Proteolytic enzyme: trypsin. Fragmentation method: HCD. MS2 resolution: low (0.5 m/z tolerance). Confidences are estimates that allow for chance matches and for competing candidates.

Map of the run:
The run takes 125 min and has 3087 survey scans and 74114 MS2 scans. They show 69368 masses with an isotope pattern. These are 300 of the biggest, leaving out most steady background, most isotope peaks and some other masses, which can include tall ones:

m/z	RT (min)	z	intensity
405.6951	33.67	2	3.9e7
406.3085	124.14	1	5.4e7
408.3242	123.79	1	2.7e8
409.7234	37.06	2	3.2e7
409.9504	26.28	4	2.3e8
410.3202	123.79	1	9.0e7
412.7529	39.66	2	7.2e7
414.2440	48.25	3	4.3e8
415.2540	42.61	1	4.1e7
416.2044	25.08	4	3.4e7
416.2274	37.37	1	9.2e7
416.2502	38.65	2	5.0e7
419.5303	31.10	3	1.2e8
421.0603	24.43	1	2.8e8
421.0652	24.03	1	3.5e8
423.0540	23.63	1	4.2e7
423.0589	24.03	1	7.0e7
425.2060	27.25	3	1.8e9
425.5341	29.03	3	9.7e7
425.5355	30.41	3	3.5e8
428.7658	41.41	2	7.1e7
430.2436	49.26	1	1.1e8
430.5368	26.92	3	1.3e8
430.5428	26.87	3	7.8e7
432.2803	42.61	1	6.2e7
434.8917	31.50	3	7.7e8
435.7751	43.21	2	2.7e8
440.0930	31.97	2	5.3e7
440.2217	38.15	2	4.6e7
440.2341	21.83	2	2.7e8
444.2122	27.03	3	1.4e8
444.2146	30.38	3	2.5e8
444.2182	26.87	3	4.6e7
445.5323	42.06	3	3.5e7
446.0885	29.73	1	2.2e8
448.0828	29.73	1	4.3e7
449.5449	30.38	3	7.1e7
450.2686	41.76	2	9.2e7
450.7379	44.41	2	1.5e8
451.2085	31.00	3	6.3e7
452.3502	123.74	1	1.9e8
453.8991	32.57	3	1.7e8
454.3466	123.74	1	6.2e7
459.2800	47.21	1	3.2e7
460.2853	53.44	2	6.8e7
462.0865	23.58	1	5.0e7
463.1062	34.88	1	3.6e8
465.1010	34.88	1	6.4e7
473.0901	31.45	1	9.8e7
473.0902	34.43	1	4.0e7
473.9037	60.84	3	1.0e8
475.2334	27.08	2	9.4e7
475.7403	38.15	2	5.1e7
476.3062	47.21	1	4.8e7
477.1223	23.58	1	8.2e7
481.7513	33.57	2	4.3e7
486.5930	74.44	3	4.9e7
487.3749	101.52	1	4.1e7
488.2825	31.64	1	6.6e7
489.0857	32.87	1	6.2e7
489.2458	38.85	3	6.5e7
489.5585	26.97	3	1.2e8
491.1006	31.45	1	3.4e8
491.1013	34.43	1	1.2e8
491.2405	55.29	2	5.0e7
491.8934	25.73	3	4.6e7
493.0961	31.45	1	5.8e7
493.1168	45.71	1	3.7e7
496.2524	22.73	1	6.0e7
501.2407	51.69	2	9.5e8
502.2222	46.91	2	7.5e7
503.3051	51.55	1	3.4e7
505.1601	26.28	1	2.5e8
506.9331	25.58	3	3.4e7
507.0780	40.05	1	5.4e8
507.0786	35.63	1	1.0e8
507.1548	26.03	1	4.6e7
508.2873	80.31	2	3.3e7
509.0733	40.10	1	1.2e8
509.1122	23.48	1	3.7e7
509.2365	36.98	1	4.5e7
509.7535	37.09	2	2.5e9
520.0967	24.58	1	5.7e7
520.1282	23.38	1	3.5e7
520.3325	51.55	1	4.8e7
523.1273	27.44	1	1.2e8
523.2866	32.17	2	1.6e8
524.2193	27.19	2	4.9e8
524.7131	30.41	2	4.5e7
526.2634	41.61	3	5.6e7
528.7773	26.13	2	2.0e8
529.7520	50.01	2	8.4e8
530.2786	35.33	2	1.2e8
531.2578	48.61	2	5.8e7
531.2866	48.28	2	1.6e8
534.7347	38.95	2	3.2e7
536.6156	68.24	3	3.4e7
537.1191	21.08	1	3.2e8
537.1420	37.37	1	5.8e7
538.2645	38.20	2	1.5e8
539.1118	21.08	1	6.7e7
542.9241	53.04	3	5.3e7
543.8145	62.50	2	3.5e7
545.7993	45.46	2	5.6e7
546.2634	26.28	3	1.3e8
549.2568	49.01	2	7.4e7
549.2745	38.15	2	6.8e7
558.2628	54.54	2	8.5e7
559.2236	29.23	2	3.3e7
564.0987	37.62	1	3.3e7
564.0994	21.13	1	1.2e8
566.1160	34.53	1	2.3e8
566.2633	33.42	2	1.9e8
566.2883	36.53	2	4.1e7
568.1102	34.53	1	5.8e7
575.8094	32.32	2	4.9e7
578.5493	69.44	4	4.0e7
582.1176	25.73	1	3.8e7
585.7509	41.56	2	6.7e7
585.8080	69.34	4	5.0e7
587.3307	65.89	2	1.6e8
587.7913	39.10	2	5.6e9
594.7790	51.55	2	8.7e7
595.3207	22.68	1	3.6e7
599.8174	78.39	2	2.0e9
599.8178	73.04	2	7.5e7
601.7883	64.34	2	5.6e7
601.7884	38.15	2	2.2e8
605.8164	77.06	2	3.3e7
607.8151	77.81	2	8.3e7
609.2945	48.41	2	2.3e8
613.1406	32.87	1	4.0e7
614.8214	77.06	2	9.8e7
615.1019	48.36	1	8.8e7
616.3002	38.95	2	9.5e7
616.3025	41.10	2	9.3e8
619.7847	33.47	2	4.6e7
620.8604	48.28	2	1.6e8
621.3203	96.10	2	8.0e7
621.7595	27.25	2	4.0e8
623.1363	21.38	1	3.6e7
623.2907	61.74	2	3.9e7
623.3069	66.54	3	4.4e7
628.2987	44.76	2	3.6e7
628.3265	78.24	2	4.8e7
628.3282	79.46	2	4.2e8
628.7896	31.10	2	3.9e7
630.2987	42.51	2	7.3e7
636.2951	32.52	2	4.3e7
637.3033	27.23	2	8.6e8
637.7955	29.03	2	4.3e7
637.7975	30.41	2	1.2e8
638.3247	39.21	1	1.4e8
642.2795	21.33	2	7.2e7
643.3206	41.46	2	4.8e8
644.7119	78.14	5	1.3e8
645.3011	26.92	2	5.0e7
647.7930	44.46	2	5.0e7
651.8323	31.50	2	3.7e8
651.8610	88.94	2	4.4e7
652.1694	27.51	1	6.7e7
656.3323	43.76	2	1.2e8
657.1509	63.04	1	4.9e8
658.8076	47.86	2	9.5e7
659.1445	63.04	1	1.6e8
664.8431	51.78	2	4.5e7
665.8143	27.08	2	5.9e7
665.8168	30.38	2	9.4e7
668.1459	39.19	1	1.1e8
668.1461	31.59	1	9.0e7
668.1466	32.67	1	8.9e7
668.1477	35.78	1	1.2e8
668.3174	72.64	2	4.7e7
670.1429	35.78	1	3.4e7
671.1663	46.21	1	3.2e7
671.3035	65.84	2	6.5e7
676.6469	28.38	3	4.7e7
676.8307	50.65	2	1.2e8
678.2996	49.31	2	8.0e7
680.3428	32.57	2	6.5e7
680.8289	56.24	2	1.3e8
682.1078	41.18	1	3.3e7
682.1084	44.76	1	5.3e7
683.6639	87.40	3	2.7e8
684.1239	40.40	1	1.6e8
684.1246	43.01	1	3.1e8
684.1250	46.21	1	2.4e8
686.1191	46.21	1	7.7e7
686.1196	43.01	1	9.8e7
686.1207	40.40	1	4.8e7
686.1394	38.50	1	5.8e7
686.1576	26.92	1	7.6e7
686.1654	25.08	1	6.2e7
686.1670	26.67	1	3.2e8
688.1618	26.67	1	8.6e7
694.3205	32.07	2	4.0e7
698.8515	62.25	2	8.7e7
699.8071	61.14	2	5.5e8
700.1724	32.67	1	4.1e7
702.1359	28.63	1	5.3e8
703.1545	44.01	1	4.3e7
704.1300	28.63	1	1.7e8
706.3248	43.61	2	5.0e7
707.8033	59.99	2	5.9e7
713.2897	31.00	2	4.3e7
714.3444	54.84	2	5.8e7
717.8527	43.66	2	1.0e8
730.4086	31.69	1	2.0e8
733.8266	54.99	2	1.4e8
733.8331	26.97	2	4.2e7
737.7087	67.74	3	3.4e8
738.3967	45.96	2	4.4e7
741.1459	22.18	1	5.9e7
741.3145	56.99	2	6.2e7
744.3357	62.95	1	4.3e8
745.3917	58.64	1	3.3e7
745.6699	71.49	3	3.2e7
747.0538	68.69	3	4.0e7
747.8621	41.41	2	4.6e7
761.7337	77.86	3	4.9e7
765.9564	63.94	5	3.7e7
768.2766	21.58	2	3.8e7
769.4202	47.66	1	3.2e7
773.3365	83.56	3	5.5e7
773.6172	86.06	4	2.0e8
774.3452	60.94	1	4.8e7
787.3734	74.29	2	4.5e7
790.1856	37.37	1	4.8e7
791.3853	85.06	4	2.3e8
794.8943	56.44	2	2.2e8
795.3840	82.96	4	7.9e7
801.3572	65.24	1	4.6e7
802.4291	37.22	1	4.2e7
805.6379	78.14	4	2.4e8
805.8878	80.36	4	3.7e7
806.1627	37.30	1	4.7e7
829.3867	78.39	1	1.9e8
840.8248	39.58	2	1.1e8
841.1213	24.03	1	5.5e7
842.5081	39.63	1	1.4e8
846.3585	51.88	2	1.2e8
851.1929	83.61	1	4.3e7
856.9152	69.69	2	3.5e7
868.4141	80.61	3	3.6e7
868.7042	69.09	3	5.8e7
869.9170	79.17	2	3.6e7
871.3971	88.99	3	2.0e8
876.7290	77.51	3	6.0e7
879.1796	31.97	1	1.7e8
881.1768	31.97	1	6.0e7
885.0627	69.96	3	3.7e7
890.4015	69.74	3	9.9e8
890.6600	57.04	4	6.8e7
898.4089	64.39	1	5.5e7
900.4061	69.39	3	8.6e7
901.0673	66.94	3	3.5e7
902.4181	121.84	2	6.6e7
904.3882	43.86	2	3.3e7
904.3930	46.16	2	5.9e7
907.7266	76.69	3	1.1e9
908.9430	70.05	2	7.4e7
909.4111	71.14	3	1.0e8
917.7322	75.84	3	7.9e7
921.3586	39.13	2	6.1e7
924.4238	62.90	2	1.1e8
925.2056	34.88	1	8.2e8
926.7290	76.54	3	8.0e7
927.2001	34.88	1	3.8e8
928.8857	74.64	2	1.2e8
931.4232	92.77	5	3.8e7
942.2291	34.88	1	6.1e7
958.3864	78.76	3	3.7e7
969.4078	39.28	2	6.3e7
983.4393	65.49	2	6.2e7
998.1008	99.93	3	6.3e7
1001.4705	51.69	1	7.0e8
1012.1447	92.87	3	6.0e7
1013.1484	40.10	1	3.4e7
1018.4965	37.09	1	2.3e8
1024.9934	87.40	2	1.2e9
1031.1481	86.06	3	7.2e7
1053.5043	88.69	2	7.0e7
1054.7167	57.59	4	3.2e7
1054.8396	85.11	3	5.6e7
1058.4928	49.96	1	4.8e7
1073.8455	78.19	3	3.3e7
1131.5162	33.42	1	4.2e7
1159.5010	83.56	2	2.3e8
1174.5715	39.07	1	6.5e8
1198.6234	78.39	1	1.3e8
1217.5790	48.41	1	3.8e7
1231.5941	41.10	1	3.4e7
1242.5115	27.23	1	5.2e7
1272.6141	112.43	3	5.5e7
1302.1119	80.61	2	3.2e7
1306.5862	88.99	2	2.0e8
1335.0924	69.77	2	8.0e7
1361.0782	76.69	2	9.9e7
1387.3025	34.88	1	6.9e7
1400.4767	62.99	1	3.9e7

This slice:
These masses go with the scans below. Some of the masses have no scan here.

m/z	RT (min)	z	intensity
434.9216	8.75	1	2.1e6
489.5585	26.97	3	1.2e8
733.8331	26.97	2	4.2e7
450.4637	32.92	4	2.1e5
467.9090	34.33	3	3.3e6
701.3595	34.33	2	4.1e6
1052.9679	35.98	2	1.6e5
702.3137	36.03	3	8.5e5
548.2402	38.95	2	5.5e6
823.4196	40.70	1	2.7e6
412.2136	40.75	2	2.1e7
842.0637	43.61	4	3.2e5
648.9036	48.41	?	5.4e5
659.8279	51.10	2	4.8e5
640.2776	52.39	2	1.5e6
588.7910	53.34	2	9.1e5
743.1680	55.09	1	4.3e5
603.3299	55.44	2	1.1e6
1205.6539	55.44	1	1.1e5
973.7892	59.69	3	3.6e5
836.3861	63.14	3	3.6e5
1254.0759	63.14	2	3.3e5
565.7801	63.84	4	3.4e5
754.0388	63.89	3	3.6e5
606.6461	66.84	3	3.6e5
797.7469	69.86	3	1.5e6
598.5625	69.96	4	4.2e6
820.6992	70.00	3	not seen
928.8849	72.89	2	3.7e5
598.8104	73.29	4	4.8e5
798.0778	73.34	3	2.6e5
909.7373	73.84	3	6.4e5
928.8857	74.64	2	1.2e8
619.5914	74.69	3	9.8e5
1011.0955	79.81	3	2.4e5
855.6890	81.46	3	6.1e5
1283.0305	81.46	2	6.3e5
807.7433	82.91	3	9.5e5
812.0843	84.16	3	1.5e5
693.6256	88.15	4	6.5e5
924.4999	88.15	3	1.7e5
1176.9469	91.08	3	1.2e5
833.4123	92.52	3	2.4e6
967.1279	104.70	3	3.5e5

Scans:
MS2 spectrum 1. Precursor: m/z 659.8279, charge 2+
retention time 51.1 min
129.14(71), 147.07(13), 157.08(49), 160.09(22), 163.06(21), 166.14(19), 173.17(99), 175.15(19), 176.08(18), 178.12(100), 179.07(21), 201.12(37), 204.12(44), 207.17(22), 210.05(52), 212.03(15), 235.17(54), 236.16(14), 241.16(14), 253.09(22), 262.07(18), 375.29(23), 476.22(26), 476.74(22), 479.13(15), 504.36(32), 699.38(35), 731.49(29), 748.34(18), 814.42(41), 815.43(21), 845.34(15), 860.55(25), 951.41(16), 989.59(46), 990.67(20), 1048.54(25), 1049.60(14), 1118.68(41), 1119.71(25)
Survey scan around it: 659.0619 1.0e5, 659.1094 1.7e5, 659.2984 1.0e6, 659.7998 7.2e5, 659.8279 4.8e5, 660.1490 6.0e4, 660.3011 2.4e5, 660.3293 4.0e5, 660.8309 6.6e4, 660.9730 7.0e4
Matched peaks:
175.15: y1 +R
375.29: y3 +SL
504.36: y4 +E
731.49: y6 +NI
860.55: y7 +E
989.59: y8 +E
1118.68: y9 +E
201.12: b2 +SL
173.17: a2
990.67: y8 M+1
1119.71: y9 M+1
Putative IDs:
#1 SLEEENIESLR | 99%

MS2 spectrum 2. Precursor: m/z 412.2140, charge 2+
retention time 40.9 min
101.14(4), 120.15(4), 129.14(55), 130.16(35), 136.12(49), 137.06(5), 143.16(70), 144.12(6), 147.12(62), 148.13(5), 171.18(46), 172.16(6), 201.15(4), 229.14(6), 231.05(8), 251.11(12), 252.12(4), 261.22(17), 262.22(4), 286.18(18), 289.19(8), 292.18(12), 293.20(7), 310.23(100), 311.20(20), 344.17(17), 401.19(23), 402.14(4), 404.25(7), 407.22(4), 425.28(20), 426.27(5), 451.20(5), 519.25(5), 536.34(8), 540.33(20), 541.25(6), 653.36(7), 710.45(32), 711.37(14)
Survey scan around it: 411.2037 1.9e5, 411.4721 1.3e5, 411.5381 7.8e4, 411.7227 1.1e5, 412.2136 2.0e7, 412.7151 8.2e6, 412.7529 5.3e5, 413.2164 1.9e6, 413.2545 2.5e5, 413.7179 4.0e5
Matched peaks:
147.12: y1 +K
310.23: y2 +Y
425.28: y3 +D
540.33: y4 +D
653.36: y5 +L
710.45: y6 +G
171.18: b2 +LG
129.14: y1-H2O
292.18: y2-H2O
407.22: y3-H2O
143.16: a2
136.12: Y immonium
426.27: y3 M+1
541.25: y4 M+1
711.37: y6 M+1
Putative IDs:
#1 LGLDDYK | 99%

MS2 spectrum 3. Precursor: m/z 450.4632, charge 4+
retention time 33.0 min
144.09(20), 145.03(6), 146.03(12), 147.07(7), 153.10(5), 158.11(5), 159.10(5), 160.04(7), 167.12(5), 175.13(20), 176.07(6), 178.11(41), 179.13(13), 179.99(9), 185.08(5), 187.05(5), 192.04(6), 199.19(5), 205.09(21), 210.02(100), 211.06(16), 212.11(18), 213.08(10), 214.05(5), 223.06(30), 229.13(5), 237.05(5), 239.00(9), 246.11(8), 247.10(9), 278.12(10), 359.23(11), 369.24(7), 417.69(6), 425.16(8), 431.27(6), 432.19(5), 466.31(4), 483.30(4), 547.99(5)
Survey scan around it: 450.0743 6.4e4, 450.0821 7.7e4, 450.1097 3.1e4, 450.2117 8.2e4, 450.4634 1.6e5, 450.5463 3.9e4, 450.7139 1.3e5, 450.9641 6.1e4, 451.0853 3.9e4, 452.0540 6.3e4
Matched peaks:
246.11: y2 +VK
175.13: b1 +[+43.0058]-M
229.13: y2-NH3
Putative IDs:
#1 [+43.0058]-MKEERDSYNDELVK | 20%
#2 DISSMGSRSSSSGSLNAR | 10%
Different peptides fit this precursor.

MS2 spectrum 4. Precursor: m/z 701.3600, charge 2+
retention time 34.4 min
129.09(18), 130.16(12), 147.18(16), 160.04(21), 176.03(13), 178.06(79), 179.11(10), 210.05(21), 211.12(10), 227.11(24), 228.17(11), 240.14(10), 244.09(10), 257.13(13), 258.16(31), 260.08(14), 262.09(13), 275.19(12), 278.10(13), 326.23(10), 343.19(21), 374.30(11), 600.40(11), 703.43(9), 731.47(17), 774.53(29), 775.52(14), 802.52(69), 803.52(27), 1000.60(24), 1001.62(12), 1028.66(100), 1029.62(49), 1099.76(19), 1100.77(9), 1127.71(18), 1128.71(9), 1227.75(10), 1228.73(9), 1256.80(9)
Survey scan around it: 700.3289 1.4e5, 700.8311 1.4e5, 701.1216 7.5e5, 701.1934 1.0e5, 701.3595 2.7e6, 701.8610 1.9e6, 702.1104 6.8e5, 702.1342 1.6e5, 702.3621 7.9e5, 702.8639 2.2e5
Matched peaks:
147.18: y1 +K
275.19: y2 +Q
374.30: y3 +V
600.40: y5 +PE
343.19: b3 +ARD
731.47: b7
802.52: b8 +A
1028.66: b10 +PE
1127.71: b11 +V
129.09: y1-H2O
257.13: y2-H2O
258.16: y2-NH3
210.05: b2-H2O
326.23: b3-NH3
703.43: a7
774.53: a8
1000.60: a10
1227.75: a12
803.52: b8 M+1
1029.62: b10 M+1
1128.71: b11 M+1
Putative IDs:
#1 ARDPSGFAPEVQK | 99%

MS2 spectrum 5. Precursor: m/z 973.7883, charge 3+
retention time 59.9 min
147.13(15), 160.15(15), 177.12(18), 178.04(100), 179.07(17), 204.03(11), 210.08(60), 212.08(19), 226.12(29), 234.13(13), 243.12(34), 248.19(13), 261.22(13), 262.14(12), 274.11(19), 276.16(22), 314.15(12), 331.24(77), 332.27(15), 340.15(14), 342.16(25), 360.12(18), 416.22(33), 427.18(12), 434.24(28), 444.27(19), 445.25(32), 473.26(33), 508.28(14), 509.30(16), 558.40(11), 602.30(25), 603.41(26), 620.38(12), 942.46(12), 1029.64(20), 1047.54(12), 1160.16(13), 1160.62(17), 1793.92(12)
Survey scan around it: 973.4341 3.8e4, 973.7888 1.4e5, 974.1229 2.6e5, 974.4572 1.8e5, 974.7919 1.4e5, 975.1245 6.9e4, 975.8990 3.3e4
Matched peaks:
147.13: y1 +K
234.13: y2 +S
331.24: y3 +P
444.27: y4 +L
1029.64: y9
360.12: b3 +[-17.0265]-QTF
473.26: b4 +L
602.30: b5 +E
314.15: y3-NH3
427.18: y4-NH3
342.16: b3-H2O
445.25: a4
Putative IDs:
#1 [-17.0265]-QTFLEPQNSVSSEETDDNKQNTLPSK | 90%

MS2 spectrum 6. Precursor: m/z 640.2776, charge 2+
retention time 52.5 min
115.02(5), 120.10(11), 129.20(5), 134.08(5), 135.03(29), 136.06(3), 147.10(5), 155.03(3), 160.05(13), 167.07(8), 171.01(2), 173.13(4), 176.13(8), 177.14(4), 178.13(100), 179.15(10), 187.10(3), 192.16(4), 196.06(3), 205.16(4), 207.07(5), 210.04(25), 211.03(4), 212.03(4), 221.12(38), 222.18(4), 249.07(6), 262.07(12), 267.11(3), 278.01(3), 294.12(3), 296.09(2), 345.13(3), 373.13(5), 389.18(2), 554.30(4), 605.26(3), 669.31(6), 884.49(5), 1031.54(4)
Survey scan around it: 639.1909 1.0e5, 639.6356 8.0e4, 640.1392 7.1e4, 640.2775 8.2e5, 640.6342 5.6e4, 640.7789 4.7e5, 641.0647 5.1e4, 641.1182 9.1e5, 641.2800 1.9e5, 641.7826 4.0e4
Matched peaks:
147.10: y1 +K
262.07: y2 +D
554.30: y4 +YE
669.31: y5 +D
884.49: y7 +SQ
1031.54: y8 +F
249.07: b2 +TF
129.20: y1-H2O
373.13: y3-H2O
221.12: a2
120.10: F immonium
Putative IDs:
#1 TFFSQDYEDK | 99%

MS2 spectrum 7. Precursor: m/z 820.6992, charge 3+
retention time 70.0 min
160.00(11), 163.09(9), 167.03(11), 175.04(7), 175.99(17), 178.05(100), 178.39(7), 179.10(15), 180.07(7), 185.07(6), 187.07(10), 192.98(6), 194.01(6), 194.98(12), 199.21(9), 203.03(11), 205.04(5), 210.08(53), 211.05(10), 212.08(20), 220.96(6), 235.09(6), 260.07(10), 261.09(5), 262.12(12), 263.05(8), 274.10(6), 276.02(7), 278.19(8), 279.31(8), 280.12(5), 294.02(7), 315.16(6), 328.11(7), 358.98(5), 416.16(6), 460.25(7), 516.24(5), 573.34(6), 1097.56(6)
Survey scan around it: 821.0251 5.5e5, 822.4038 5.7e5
Matched peaks: -
Putative IDs: no peptide assigned

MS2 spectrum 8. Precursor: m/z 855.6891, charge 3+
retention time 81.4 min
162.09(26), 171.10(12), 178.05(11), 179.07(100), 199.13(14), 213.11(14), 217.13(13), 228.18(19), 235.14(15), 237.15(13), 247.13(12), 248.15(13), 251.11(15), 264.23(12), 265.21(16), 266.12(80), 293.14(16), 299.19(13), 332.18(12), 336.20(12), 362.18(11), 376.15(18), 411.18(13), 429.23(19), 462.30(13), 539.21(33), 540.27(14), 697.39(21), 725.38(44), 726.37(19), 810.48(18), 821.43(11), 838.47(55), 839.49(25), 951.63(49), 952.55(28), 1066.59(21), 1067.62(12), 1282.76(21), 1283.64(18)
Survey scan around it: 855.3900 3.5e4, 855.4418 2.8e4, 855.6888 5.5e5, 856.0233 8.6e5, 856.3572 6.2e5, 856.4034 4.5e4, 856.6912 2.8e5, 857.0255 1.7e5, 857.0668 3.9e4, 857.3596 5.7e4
Matched peaks:
179.07: y1 +C[+57.0215]
266.12: y2 +S
429.23: y3 +Y
539.21: b5
725.38: b6 +W
951.63: b8 +II
1066.59: b9 +D
1282.76: b11 +TD
248.15: y2-H2O
821.43: b7-NH3
697.39: a6
810.48: a7
838.47: b7 or b14²⁺
726.37: b6 M+1
952.55: b8 M+1
1067.62: b9 M+1
Putative IDs:
#1 GNDDHWIIDTDYETYAVQYSC[+57.0215] | 90%

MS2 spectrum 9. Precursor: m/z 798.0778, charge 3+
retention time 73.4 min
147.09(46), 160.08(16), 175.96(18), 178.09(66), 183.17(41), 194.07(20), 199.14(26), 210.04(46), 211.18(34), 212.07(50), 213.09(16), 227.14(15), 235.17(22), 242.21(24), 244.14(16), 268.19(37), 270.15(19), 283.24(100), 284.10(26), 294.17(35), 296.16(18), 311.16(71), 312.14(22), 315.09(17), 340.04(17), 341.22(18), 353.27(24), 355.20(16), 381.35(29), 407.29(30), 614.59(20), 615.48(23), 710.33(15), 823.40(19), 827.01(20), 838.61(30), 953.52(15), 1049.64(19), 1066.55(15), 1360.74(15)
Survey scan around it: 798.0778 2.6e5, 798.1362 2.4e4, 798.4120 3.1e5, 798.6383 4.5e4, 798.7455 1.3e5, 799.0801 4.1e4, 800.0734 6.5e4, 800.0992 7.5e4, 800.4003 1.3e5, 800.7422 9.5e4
Matched peaks:
147.09: y1 +K
294.17: y2 +F
407.29: y3 +L
615.48: y5 +HA
311.16: b2 +YF
283.24: a2
614.59: y16³⁺ or y10-NH3²⁺
Putative IDs:
#1 YFIKPLGLTN[+0.9840]QDEQEHALFK | 45%
#2 YFIKPLGLTNQDEQ[+0.9840]EHALFK | 15%
#3 YFIKPLGLTNQ[+0.9840]DEQEHALFK | 15%
Too few site-determining ions to place the modification firmly.

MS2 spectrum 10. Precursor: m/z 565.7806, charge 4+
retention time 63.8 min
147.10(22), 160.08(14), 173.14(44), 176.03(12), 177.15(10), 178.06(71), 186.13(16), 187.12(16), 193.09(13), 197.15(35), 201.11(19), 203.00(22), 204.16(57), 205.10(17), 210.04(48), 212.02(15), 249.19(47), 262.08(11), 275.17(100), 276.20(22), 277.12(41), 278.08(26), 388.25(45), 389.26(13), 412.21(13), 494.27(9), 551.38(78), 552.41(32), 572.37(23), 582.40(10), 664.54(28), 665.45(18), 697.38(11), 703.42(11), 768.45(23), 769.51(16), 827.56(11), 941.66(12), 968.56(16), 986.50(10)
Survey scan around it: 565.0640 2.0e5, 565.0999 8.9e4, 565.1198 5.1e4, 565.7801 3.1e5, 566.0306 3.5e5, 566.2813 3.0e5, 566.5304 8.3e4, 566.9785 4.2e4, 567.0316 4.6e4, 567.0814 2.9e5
Matched peaks:
147.10: y1 +K
551.38: y5
262.08: b3 +GFG
187.12: b2-H2O
552.41: y5 M+1
Putative IDs:
#1 GFGVENPVLPESPPASMSSVMK | 90%

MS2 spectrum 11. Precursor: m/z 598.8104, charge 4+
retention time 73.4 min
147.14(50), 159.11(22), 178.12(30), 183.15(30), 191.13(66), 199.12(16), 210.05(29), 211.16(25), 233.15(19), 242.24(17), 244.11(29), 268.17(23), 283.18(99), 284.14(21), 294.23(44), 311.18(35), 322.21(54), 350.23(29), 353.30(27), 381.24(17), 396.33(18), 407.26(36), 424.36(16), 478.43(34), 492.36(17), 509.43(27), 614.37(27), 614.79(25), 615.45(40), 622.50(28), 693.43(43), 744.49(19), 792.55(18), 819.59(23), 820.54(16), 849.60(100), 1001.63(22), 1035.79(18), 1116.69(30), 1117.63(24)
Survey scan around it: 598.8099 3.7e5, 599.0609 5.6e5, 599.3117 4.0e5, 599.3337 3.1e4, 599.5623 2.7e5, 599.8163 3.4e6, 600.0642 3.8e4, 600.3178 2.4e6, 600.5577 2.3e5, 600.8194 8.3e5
Matched peaks:
147.14: y1 +K
294.23: y2 +F
407.26: y3 +L
478.43: y4 +A
615.45: y5 +H
744.49: y6 +E
1001.63: y8 +EQ
1116.69: y9 +D
311.18: b2 +YF
424.36: b3 +I
819.59: b7
283.18: a2
396.33: a3
1117.63: y9 M+1
Putative IDs:
#1 YFIKPLGLTN[+0.9840]QDEQEHALFK | 70%
#2 YFIKPLGLTNQ[+0.9840]DEQEHALFK | 10%
#3 YFIKPLGLTNQDEQ[+0.9840]EHALFK | 5%
Too few site-determining ions to place the modification firmly.

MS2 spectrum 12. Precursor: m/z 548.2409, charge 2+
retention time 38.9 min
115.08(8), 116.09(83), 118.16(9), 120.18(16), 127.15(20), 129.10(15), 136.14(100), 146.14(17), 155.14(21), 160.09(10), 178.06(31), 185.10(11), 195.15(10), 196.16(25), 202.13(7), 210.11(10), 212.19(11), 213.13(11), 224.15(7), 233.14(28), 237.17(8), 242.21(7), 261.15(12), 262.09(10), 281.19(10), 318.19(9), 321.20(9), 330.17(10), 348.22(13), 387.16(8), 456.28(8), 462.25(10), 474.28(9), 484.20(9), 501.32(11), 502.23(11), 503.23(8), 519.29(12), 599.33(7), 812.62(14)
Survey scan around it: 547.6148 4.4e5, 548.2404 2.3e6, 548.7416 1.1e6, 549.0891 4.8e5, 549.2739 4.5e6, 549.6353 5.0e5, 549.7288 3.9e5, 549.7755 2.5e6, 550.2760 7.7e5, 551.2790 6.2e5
Matched peaks:
116.09: y1 +P
155.14: b2 +GP
318.19: b3 +Y
519.29: b5 +SN
212.19: y2-H2O
213.13: y2-NH3
462.25: y4-H2O
387.16: b4-H2O
501.32: b5-H2O
599.33: b6-NH3
127.15: a2
136.14: Y immonium
Putative IDs:
#1 GPYSNPYSNP | 85%

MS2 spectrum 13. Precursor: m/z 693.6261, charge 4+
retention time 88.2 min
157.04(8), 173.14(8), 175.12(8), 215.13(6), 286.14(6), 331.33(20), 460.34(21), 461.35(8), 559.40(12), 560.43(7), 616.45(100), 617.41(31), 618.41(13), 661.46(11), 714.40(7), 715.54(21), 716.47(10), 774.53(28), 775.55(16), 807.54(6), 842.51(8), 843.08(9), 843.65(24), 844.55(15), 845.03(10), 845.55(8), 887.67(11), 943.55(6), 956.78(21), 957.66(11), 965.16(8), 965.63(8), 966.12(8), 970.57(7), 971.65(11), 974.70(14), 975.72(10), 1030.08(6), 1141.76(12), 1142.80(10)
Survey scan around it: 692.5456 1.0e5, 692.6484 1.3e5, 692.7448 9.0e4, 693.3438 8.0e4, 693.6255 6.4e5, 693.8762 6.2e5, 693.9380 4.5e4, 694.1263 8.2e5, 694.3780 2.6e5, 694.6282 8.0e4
Matched peaks:
175.12: y1 +R
331.33: y3 +VG
460.34: y4 +E
559.40: y5 +V
616.45: y6 +G
715.54: y7 +V
843.65: y8 +Q
971.65: y9 +Q
1141.76: y11 +GI
843.08: y15²⁺
661.46: b6
774.53: b7 +L
887.67: b8 +L
974.70: b9 +S
965.16: b17²⁺
215.13: y2-NH3
461.35: y4 M+1
617.41: y6 M+1
716.47: y7 M+1
775.55: b7 M+1
975.72: b9 M+1
1142.80: y11 M+1
Putative IDs:
#1 KGIQSFLLSIYNEHGIQQVGVEVGR | 99%

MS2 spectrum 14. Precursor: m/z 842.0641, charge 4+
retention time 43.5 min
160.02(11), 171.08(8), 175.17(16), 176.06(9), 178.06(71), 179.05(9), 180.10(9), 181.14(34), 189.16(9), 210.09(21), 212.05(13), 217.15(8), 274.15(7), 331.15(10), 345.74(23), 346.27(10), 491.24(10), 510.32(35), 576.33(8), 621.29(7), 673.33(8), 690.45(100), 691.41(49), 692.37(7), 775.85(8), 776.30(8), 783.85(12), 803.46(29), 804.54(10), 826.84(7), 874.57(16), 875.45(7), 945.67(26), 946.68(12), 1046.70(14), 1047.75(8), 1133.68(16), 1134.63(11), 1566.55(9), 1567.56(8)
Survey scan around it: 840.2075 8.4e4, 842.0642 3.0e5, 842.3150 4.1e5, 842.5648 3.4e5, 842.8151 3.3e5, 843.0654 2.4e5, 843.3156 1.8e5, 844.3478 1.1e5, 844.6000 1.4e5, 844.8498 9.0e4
Matched peaks:
175.17: y1 +R
510.32: y4 +GYD
576.33: y10²⁺
217.15: b2 +TD
331.15: b3 +N
491.24: b4 +C[+57.0215]
1566.55: b13
783.85: b13²⁺
1133.68: y10-H2O
189.16: a2
1134.63: y10-H2O M+1
1567.56: b13 M+1
Putative IDs:
#1 TDNC[+57.0215]ESC[+57.0215]HC[+57.0215]DDDGIQC[+57.0215]C[+57.0215]STAAIPM[+57.0215]GYDR | 15%
#2 TDNC[+57.0215]ESC[+57.0215]H[+57.0215]C[+57.0215]DDDGIQC[+57.0215]C[+57.0215]STAAIPMGYDR | 10%
Too few site-determining ions to place the modification firmly.

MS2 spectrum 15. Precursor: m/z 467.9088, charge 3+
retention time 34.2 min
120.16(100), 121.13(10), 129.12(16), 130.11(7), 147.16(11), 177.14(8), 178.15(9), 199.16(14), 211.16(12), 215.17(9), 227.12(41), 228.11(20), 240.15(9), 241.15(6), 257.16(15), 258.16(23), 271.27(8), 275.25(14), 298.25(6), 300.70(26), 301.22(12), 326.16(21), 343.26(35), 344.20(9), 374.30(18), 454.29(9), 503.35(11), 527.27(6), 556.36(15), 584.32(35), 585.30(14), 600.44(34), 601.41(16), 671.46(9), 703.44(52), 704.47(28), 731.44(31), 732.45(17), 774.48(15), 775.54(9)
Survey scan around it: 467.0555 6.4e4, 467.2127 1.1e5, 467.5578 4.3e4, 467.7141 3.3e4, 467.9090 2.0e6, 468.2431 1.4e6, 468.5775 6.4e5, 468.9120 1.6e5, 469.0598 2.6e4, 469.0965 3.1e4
Same neutral mass as scan 4, at another charge and at about the same time. The peaks in common include scan 4's b3, b7, y1, y2, y3 and y5.
Matched peaks:
147.16: y1 +K
275.25: y2 +Q
374.30: y3 +V
503.35: y4 +E
600.44: y5 +P
300.70: y5²⁺
671.46: y6 +A
343.26: b3 +ARD
527.27: b5 +PS
584.32: b6 +G
731.44: b7 +F
129.12: y1-H2O
258.16: y2-NH3
211.16: b2-NH3
326.16: b3-NH3
120.16: F immonium
585.30: b6 M+1
601.41: y5 M+1
732.45: b7 M+1
Putative IDs:
#1 ARDPSGFAPEVQK | 99%

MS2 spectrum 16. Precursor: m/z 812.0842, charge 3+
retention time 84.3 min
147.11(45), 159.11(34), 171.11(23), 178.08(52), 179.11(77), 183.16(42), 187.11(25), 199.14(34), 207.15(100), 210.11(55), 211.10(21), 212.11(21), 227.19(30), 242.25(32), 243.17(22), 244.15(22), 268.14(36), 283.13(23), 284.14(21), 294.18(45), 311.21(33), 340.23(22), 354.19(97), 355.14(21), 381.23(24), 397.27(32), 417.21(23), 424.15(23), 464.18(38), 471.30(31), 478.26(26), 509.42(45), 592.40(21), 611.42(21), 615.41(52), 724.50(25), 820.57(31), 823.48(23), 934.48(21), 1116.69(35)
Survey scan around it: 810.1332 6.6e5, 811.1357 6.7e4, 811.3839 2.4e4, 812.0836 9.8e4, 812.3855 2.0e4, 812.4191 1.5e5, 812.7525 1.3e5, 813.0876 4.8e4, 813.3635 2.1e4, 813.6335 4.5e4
Matched peaks:
147.11: y1 +K
294.18: y2 +F
478.26: y4 +AL
615.41: y5 +H
1116.69: y9
207.15: b1 +[+43.0058]-Y
354.19: b2 +F
179.11: a1
355.14: b2 M+1
Putative IDs:
#1 [+43.0058]-YFIKPLGLTNQDEQEHALFK | 30%

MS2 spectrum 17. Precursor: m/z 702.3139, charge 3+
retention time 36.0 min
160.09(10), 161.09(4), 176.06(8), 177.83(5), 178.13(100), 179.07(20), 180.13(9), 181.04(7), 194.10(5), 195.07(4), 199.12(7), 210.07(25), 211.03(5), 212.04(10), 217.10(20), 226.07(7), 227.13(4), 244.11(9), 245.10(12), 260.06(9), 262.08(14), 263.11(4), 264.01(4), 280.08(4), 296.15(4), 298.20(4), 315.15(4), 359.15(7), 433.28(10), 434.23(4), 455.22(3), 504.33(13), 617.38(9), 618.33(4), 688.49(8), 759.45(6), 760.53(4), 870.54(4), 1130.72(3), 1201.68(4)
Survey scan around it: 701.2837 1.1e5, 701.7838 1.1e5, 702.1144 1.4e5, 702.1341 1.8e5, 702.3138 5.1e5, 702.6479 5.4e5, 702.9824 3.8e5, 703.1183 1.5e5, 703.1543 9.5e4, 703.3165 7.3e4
Matched peaks:
262.08: y2 +DK
433.28: y4 +GN
504.33: y5 +A
617.38: y6 +L
688.49: y7 +A
759.45: y8 +A
1130.72: y11 +DKQ
1201.68: y12 +A
245.10: b2 +DE
244.11: y2-H2O
870.54: y9-NH3
217.10: a2
434.23: y4 M+1
618.33: y6 M+1
Putative IDs:
#1 DENEAESEADKQAALAGNDK | 99%

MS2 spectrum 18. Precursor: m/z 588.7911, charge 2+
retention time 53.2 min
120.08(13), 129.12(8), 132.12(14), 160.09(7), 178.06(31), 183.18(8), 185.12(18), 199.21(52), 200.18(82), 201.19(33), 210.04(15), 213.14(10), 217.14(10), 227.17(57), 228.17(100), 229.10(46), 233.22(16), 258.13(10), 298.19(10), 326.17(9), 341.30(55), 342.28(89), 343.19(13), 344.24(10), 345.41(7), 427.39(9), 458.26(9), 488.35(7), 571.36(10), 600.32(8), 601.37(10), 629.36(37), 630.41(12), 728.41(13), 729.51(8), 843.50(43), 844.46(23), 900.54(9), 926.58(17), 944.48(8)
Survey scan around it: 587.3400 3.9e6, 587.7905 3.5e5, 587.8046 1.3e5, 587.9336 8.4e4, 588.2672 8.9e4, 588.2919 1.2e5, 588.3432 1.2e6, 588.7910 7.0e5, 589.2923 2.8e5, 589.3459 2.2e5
Matched peaks:
132.12: y1 +L
233.22: y2 +T
629.36: b5
728.41: b6 +V
843.50: b7 +D
944.48: b8 +T
601.37: a5
630.41: b5 M+1
844.46: b7 M+1
Putative IDs:
#1 DRDLEVDTTL | 90%

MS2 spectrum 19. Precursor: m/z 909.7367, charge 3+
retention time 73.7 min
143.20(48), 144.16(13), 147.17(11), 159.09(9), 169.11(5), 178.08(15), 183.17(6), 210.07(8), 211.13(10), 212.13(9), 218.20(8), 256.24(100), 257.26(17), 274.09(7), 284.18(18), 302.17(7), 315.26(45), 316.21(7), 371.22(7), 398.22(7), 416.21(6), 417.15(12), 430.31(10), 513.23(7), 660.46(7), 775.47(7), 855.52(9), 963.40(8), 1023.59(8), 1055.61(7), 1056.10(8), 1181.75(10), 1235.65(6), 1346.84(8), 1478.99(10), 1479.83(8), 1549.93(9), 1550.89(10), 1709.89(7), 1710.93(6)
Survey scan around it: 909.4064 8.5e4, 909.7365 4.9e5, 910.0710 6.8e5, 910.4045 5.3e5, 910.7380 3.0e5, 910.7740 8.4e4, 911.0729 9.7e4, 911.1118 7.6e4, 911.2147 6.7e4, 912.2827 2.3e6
Matched peaks:
210.07: b5²⁺
660.46: b14²⁺
218.20: a3
Putative IDs:
#1 GSTTADAPVAC[+57.0215]SNSC[+57.0215]SPFILMEDLSP | 45%

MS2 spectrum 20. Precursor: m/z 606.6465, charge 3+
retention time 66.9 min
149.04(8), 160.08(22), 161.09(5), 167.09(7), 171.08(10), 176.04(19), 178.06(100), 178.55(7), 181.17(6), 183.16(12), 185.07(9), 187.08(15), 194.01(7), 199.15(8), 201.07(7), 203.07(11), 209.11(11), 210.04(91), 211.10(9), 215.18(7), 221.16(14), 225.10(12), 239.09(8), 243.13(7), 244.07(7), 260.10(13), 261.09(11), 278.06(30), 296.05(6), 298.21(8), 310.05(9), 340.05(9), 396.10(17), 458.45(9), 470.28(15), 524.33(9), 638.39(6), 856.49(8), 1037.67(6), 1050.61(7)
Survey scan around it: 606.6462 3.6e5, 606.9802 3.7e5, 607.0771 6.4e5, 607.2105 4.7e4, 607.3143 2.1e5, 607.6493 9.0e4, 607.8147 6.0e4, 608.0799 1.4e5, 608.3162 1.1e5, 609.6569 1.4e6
Matched peaks:
470.28: y4
856.49: y7 +C[+57.0215]II
1050.61: y9 +GH
244.07: y2-H2O
183.16: a2
Putative IDs:
#1 LPTTLELGHC[+57.0215]IIHAEN | 80%

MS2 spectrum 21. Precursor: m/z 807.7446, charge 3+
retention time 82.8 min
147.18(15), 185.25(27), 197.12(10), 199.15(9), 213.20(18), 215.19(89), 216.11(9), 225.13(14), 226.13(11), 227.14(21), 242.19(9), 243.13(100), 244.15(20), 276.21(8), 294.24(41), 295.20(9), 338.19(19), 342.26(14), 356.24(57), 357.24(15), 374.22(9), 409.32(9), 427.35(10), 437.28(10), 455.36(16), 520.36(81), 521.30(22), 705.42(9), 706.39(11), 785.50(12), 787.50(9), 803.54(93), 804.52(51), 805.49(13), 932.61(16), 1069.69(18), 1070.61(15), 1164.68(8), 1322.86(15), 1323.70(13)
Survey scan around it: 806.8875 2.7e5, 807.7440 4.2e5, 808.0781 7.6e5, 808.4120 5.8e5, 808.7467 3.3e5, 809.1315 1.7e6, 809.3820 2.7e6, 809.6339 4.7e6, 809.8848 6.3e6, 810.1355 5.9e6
Matched peaks:
147.18: y1 +K
294.24: y2 +F
520.36: y4 +PE
706.39: y6 +GE
803.54: y7 +P
932.61: y8 +E
1069.69: y9 +H
409.32: y11³⁺ +GV
1322.86: y12 +P
705.42: y13²⁺ +S
243.13: b2 +EL
356.24: b3 +L
455.36: b4 +V
276.21: y2-H2O
785.50: y7-H2O
225.13: b2-H2O
338.19: b3-H2O
437.28: b4-H2O
215.19: a2
427.35: a4
357.24: b3 M+1
521.30: y4 M+1
804.52: y7 M+1
1070.61: y9 M+1
1323.70: y12 M+1
Putative IDs:
#1 ELLVLELSDSPGVHEPGEPEFK | 99%

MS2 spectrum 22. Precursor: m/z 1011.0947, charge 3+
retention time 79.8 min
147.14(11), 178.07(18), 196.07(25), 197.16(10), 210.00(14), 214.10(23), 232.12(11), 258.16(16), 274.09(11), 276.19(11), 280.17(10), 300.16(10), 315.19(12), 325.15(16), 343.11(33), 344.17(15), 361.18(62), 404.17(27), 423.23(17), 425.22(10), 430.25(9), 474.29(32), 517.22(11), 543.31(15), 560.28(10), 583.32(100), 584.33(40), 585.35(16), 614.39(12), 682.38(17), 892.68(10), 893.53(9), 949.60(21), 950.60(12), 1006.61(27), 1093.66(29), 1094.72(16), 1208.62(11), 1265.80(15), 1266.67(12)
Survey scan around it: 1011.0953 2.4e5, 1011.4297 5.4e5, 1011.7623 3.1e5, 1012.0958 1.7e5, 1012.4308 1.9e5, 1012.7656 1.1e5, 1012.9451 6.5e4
Matched peaks:
147.14: y1 +K
276.19: y2 +E
423.23: y3 +F
583.32: y4 +C[+57.0215]
682.38: y5 +V
949.60: y8 +GPL
1006.61: y9 +G
1093.66: y10 +S
1208.62: y11 +D
232.12: b2 +[+43.0058]-ST
361.18: b3 +E
474.29: b4 +L
258.16: y2-H2O
214.10: b2-H2O
343.11: b3-H2O
584.33: y4 M+1
950.60: y8 M+1
1094.72: y10 M+1
Putative IDs:
#1 [+43.0058]-STELC[+57.0215]AGDLAGGTDSC[+57.0215]QGDSGGPLVC[+57.0215]FEK | 85%

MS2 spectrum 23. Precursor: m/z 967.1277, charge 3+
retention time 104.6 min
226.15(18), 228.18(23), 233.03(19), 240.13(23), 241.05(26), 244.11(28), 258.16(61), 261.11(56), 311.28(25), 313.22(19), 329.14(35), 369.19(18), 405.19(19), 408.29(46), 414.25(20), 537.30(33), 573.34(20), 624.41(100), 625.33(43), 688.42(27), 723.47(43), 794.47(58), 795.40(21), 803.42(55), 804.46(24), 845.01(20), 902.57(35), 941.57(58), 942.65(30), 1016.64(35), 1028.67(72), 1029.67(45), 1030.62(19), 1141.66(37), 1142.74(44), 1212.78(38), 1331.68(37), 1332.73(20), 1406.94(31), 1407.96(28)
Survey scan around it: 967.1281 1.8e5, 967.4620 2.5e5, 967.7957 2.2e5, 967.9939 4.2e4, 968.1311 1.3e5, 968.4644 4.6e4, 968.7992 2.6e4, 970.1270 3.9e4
Matched peaks:
261.11: y2 +NK
408.29: y3 +F
537.30: y4 +E
624.41: y5 +S
723.47: y6 +V
794.47: y7 +A
941.57: y8 +F
1028.67: y9 +S
1141.66: y10 +L
1212.78: y11 +A
228.18: b3 +LGG
688.42: b7
803.42: b8 +D
902.57: b9 +V
1016.64: b10 +N
573.34: b11²⁺ +E
1331.68: b13 +EG
625.33: y5 M+1
795.40: y7 M+1
804.46: b8 M+1
1029.67: y9 M+1
1332.73: b13 M+1
Putative IDs:
#1 LGGLM[+15.9949]EADVNEEGVQEALSFAVSEFNK | 99%

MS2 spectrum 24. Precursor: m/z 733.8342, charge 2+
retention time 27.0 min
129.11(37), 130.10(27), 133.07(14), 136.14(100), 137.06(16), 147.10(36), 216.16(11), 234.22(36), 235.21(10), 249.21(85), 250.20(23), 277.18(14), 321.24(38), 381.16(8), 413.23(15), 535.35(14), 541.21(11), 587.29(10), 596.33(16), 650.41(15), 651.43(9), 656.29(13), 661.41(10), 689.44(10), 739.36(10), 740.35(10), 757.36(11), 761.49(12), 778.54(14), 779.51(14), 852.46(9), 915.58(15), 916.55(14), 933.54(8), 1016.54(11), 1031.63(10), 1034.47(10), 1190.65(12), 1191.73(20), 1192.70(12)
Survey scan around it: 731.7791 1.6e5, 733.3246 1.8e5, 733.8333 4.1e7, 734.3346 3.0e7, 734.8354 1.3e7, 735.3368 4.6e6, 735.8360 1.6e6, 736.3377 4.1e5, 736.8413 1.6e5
Matched peaks:
147.10: y1 +K
234.22: y2 +S
321.24: y3 +S
535.35: y5 +TL
650.41: y6 +D
778.54: y7 +Q
915.58: y8 +H
1190.65: y10 +C[+57.0215]D
277.18: b2 +YI
689.44: b5 +C[+57.0215]DH
129.11: y1-H2O
216.16: y2-H2O
761.49: y7-NH3
1016.54: b8-NH3
249.21: a2
661.41: a5
Putative IDs:
#1 YIC[+57.0215]DHQDTLSSK | 99%

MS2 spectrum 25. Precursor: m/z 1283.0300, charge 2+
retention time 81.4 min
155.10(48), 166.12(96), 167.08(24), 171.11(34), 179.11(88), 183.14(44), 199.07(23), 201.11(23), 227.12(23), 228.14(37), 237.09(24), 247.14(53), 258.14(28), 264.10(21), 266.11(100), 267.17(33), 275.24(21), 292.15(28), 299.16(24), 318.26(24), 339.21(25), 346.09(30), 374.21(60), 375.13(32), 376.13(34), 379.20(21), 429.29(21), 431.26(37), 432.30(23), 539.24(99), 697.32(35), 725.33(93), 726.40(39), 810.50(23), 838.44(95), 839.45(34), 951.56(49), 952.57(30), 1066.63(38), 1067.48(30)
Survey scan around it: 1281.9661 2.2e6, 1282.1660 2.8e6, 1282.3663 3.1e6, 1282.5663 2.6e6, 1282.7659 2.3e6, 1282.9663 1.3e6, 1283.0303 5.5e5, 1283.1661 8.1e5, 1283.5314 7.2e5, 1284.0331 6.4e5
Same neutral mass as scan 8, at another charge and at about the same time. Recurring here: scan 8's b5, b6, b8, b9, y1, y2 and y3.
Matched peaks:
179.11: y1 +C[+57.0215]
266.11: y2 +S
429.29: y3 +Y
539.24: b5
725.33: b6 +W
838.44: b7 +I
951.56: b8 +I
1066.63: b9 +D
155.10: b2-NH3
374.21: a4
697.32: a6
810.50: a7
726.40: b6 M+1
839.45: b7 M+1
952.57: b8 M+1
1067.48: b9 M+1
Putative IDs:
#1 GNDDHWIIDTDYETYAVQYSC[+57.0215] | 90%

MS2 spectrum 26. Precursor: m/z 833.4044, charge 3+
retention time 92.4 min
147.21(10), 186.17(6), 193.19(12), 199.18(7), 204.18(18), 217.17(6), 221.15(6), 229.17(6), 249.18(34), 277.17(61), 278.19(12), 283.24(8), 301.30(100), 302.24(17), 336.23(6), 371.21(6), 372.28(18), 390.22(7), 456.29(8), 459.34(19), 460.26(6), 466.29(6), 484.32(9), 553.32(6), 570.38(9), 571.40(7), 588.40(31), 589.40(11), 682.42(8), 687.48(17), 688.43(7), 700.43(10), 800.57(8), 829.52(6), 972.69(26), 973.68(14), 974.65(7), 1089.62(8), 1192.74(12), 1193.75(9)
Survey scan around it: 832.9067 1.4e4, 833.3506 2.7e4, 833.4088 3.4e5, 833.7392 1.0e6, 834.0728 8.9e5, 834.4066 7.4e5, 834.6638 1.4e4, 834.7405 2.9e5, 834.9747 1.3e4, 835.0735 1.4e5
Matched peaks:
147.21: y1 +K
204.18: y2 +G
301.30: y3 +P
372.28: y4 +A
459.34: y5 +S
687.48: y7 +VE
800.57: y8 +L
972.69: y10 +GD
1192.74: y12 +GY
277.17: b2 +FE
390.22: b3 +I
682.42: b13²⁺
186.17: y2-H2O
283.24: y3-H2O
249.18: a2
570.38: b5-H2O or y6-H2O
588.40: y6 or b5
460.26: y5 M+1
688.43: y7 M+1
973.68: y10 M+1
1193.75: y12 M+1
Putative IDs:
#1 FEIPTNGLSEFAGYGDLVESAPGK | 99%

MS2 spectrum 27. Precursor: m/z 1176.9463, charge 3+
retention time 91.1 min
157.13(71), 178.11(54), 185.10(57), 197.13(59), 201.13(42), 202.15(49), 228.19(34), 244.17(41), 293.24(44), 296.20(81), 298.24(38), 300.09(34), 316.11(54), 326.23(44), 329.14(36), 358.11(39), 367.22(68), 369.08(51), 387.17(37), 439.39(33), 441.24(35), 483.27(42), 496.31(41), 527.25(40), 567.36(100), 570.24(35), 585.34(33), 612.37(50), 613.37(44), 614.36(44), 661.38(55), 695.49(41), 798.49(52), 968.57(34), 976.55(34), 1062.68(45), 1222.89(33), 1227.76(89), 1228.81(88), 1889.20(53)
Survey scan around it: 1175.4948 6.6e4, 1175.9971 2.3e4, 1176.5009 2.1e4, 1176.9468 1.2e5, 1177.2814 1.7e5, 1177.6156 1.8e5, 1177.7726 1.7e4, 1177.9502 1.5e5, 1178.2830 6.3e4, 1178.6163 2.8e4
Matched peaks:
661.38: y6
1227.76: y11
1889.20: y17
185.10: b2 +AI
157.13: a2
244.17: a3
Putative IDs:
#1 AISNNEADAVTLDGGLVYEAGLKPNNLKPVVAEF | 60%

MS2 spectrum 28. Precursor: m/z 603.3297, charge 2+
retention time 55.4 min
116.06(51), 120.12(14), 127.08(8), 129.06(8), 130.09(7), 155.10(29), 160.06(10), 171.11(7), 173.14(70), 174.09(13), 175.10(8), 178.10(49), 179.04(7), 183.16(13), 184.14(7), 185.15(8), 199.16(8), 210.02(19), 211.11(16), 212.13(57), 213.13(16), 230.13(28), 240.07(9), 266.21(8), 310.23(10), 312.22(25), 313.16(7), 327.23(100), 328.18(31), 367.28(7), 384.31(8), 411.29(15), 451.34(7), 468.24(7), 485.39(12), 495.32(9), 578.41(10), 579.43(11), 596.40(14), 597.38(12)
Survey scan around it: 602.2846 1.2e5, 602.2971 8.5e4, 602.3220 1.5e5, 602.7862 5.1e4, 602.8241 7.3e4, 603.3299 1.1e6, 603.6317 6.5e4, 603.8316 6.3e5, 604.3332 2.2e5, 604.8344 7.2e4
Matched peaks:
116.06: y1 +P
173.14: y2 +G
230.13: y3 +G
327.23: y4 +P
199.16: b2 +TP
312.22: b3 +I
411.29: b4 +V
468.24: b5 +G
596.40: b6 +Q
155.10: y2-H2O
212.13: y3-H2O
495.32: y6-H2O
578.41: b6-H2O
579.43: b6-NH3
171.11: a2
Putative IDs:
#1 TPIVGQPSVPGGP | 99%

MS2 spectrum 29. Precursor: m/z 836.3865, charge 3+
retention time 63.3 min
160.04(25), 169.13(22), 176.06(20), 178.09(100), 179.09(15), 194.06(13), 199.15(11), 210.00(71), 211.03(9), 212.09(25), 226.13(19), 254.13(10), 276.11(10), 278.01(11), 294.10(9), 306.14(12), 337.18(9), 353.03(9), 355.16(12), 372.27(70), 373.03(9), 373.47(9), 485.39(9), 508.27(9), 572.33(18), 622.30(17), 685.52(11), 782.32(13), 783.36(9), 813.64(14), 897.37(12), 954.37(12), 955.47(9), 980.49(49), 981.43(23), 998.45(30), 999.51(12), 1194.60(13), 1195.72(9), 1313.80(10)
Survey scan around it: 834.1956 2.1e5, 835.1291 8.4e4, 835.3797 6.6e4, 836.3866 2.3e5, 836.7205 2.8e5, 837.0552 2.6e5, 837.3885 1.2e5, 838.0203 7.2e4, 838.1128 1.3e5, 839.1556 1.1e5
Matched peaks:
372.27: y3 +PQK
485.39: y4 +L
572.33: y5 +S
685.52: y6 +L
813.64: y7 +Q
1313.80: y12
169.13: b2 +[-17.0265]-QG
306.14: b3 +H
508.27: b5 +SD
622.30: b6 +N
782.32: b7 +C[+57.0215]
897.37: b8 +D
998.45: b9 +T
1194.60: b11 +PV
980.49: b9-H2O
981.43: b9-H2O M+1
999.51: b9 M+1
1195.72: b11 M+1
Putative IDs:
#1 [-17.0265]-QGHSDNC[+57.0215]DTPVGSENLQLSLPQK | 99%

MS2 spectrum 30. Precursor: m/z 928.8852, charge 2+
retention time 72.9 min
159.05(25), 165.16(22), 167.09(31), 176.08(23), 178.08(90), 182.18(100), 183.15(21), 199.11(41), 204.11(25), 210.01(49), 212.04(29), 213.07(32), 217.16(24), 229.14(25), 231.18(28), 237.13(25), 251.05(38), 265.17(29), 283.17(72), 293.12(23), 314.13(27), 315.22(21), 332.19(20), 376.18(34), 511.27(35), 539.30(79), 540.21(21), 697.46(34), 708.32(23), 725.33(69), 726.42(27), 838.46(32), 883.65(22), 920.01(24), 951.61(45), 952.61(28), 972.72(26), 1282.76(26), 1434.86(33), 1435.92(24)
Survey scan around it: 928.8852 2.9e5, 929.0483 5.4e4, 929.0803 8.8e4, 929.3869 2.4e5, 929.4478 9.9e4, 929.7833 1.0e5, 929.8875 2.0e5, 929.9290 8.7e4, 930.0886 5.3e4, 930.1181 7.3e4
Against scan 25, this peptide measures about 708.29 Da lighter. Recurring here: scan 25's b5, b6, b7 and b8.
Matched peaks:
182.18: y1 +Y
283.17: y2 +T
539.30: b5
725.33: b6 +W
838.46: b7 +I
951.61: b8 +I
1282.76: b11 +DTD
165.16: y1-NH3
265.17: y2-H2O
708.32: b6-NH3
511.27: a5
920.01: p-H2O²⁺
159.05: W immonium
540.21: b5 M+1
726.42: b6 M+1
952.61: b8 M+1
Putative IDs:
#1 GNDDHWIIDTDYETY | 99%

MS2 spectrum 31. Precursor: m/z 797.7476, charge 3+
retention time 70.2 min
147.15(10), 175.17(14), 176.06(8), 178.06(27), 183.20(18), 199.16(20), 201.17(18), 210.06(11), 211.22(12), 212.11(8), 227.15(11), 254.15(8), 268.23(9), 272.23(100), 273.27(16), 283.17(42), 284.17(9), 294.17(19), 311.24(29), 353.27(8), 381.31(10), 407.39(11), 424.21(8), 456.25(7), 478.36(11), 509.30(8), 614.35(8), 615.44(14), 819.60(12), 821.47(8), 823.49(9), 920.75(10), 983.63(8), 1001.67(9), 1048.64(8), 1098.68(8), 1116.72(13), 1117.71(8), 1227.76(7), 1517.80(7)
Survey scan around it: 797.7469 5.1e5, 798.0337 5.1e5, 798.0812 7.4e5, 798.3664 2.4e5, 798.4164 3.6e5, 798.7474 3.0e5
Matched peaks:
147.15: y1 +K
294.17: y2 +F
407.39: y3 +L
478.36: y4 +A
615.44: y5 +H
1001.67: y8 +EQE
1116.72: y9 +D
920.75: y16²⁺
311.24: b2 +YF
424.21: b3 +I
819.60: b7
983.63: y8-H2O
1098.68: y9-H2O
1227.76: y10-NH3
283.17: a2
1117.71: y9 M+1
Putative IDs:
#1 YFIKPLGLTNQDEQEHALFK | 99%

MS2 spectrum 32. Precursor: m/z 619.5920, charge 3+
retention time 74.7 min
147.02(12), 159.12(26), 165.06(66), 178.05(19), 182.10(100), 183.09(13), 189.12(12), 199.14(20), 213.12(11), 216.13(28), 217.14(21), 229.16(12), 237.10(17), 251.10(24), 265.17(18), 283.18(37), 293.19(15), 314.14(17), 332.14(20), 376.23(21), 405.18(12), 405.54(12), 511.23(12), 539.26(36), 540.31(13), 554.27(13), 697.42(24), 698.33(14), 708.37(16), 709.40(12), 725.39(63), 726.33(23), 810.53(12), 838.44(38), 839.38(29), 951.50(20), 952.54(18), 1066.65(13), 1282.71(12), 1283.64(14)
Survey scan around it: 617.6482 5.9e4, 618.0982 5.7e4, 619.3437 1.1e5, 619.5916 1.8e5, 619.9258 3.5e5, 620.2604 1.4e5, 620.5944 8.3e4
Same neutral mass as scan 30, in a different charge state, but 2 min later. Recurring here: that scan's b5, b6, b8, b11, y1 and y2.
Matched peaks:
182.10: y1 +Y
283.18: y2 +T
539.26: b5
725.39: b6 +W
951.50: b8 +II
1066.65: b9 +D
1282.71: b11 +TD
265.17: y2-H2O
708.37: b6-NH3
511.23: a5
838.44: b7 or b14²⁺
159.12: W immonium
540.31: b5 M+1
726.33: b6 M+1
Putative IDs:
#1 GNDDHWIIDTDYETY | 99%

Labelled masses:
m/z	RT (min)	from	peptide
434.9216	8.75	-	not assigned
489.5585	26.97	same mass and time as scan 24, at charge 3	YIC[+57.0215]DHQDTLSSK
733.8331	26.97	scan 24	YIC[+57.0215]DHQDTLSSK
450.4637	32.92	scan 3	[+43.0058]-MKEERDSYNDELVK (only a guess)
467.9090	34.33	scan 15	ARDPSGFAPEVQK
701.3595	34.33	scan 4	ARDPSGFAPEVQK
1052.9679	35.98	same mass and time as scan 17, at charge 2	DENEAESEADKQAALAGNDK
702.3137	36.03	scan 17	DENEAESEADKQAALAGNDK
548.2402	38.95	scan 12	GPYSNPYSNP
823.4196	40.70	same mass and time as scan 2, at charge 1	LGLDDYK
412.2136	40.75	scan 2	LGLDDYK
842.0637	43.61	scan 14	TDNC[+57.0215]ESC[+57.0215]HC[+57.0215]DDDGIQC[+57.0215]C[+57.0215]STAAIPM[+57.0215]GYDR (only a guess)
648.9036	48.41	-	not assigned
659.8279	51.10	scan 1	SLEEENIESLR
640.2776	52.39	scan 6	TFFSQDYEDK
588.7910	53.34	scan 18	DRDLEVDTTL
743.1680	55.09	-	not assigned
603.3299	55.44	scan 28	TPIVGQPSVPGGP
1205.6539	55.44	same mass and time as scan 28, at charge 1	TPIVGQPSVPGGP
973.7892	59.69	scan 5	[-17.0265]-QTFLEPQNSVSSEETDDNKQNTLPSK
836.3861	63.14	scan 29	[-17.0265]-QGHSDNC[+57.0215]DTPVGSENLQLSLPQK
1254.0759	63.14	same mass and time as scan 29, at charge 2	[-17.0265]-QGHSDNC[+57.0215]DTPVGSENLQLSLPQK
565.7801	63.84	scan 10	GFGVENPVLPESPPASMSSVMK
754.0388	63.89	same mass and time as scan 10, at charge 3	GFGVENPVLPESPPASMSSVMK
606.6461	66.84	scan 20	LPTTLELGHC[+57.0215]IIHAEN (uncertain)
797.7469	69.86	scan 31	YFIKPLGLTNQDEQEHALFK
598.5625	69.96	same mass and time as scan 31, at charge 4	YFIKPLGLTNQDEQEHALFK
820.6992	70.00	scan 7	not assigned
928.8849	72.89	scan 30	GNDDHWIIDTDYETY
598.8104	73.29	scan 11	YFIKPLGLTN[+0.9840]QDEQEHALFK (site uncertain)
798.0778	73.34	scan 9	YFIKPLGLTN[+0.9840]QDEQEHALFK (only a guess)
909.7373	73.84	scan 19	GSTTADAPVAC[+57.0215]SNSC[+57.0215]SPFILMEDLSP (only a guess)
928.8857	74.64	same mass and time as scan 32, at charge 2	GNDDHWIIDTDYETY
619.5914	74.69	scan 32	GNDDHWIIDTDYETY
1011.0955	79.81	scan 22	[+43.0058]-STELC[+57.0215]AGDLAGGTDSC[+57.0215]QGDSGGPLVC[+57.0215]FEK
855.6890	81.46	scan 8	GNDDHWIIDTDYETYAVQYSC[+57.0215]
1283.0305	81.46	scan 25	GNDDHWIIDTDYETYAVQYSC[+57.0215]
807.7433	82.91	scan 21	ELLVLELSDSPGVHEPGEPEFK
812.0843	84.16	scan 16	[+43.0058]-YFIKPLGLTNQDEQEHALFK (only a guess)
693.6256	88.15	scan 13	KGIQSFLLSIYNEHGIQQVGVEVGR
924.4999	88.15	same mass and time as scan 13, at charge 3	KGIQSFLLSIYNEHGIQQVGVEVGR
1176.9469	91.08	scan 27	AISNNEADAVTLDGGLVYEAGLKPNNLKPVVAEF (uncertain)
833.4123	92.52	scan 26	FEIPTNGLSEFAGYGDLVESAPGK
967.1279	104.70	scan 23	LGGLM[+15.9949]EADVNEEGVQEALSFAVSEFNK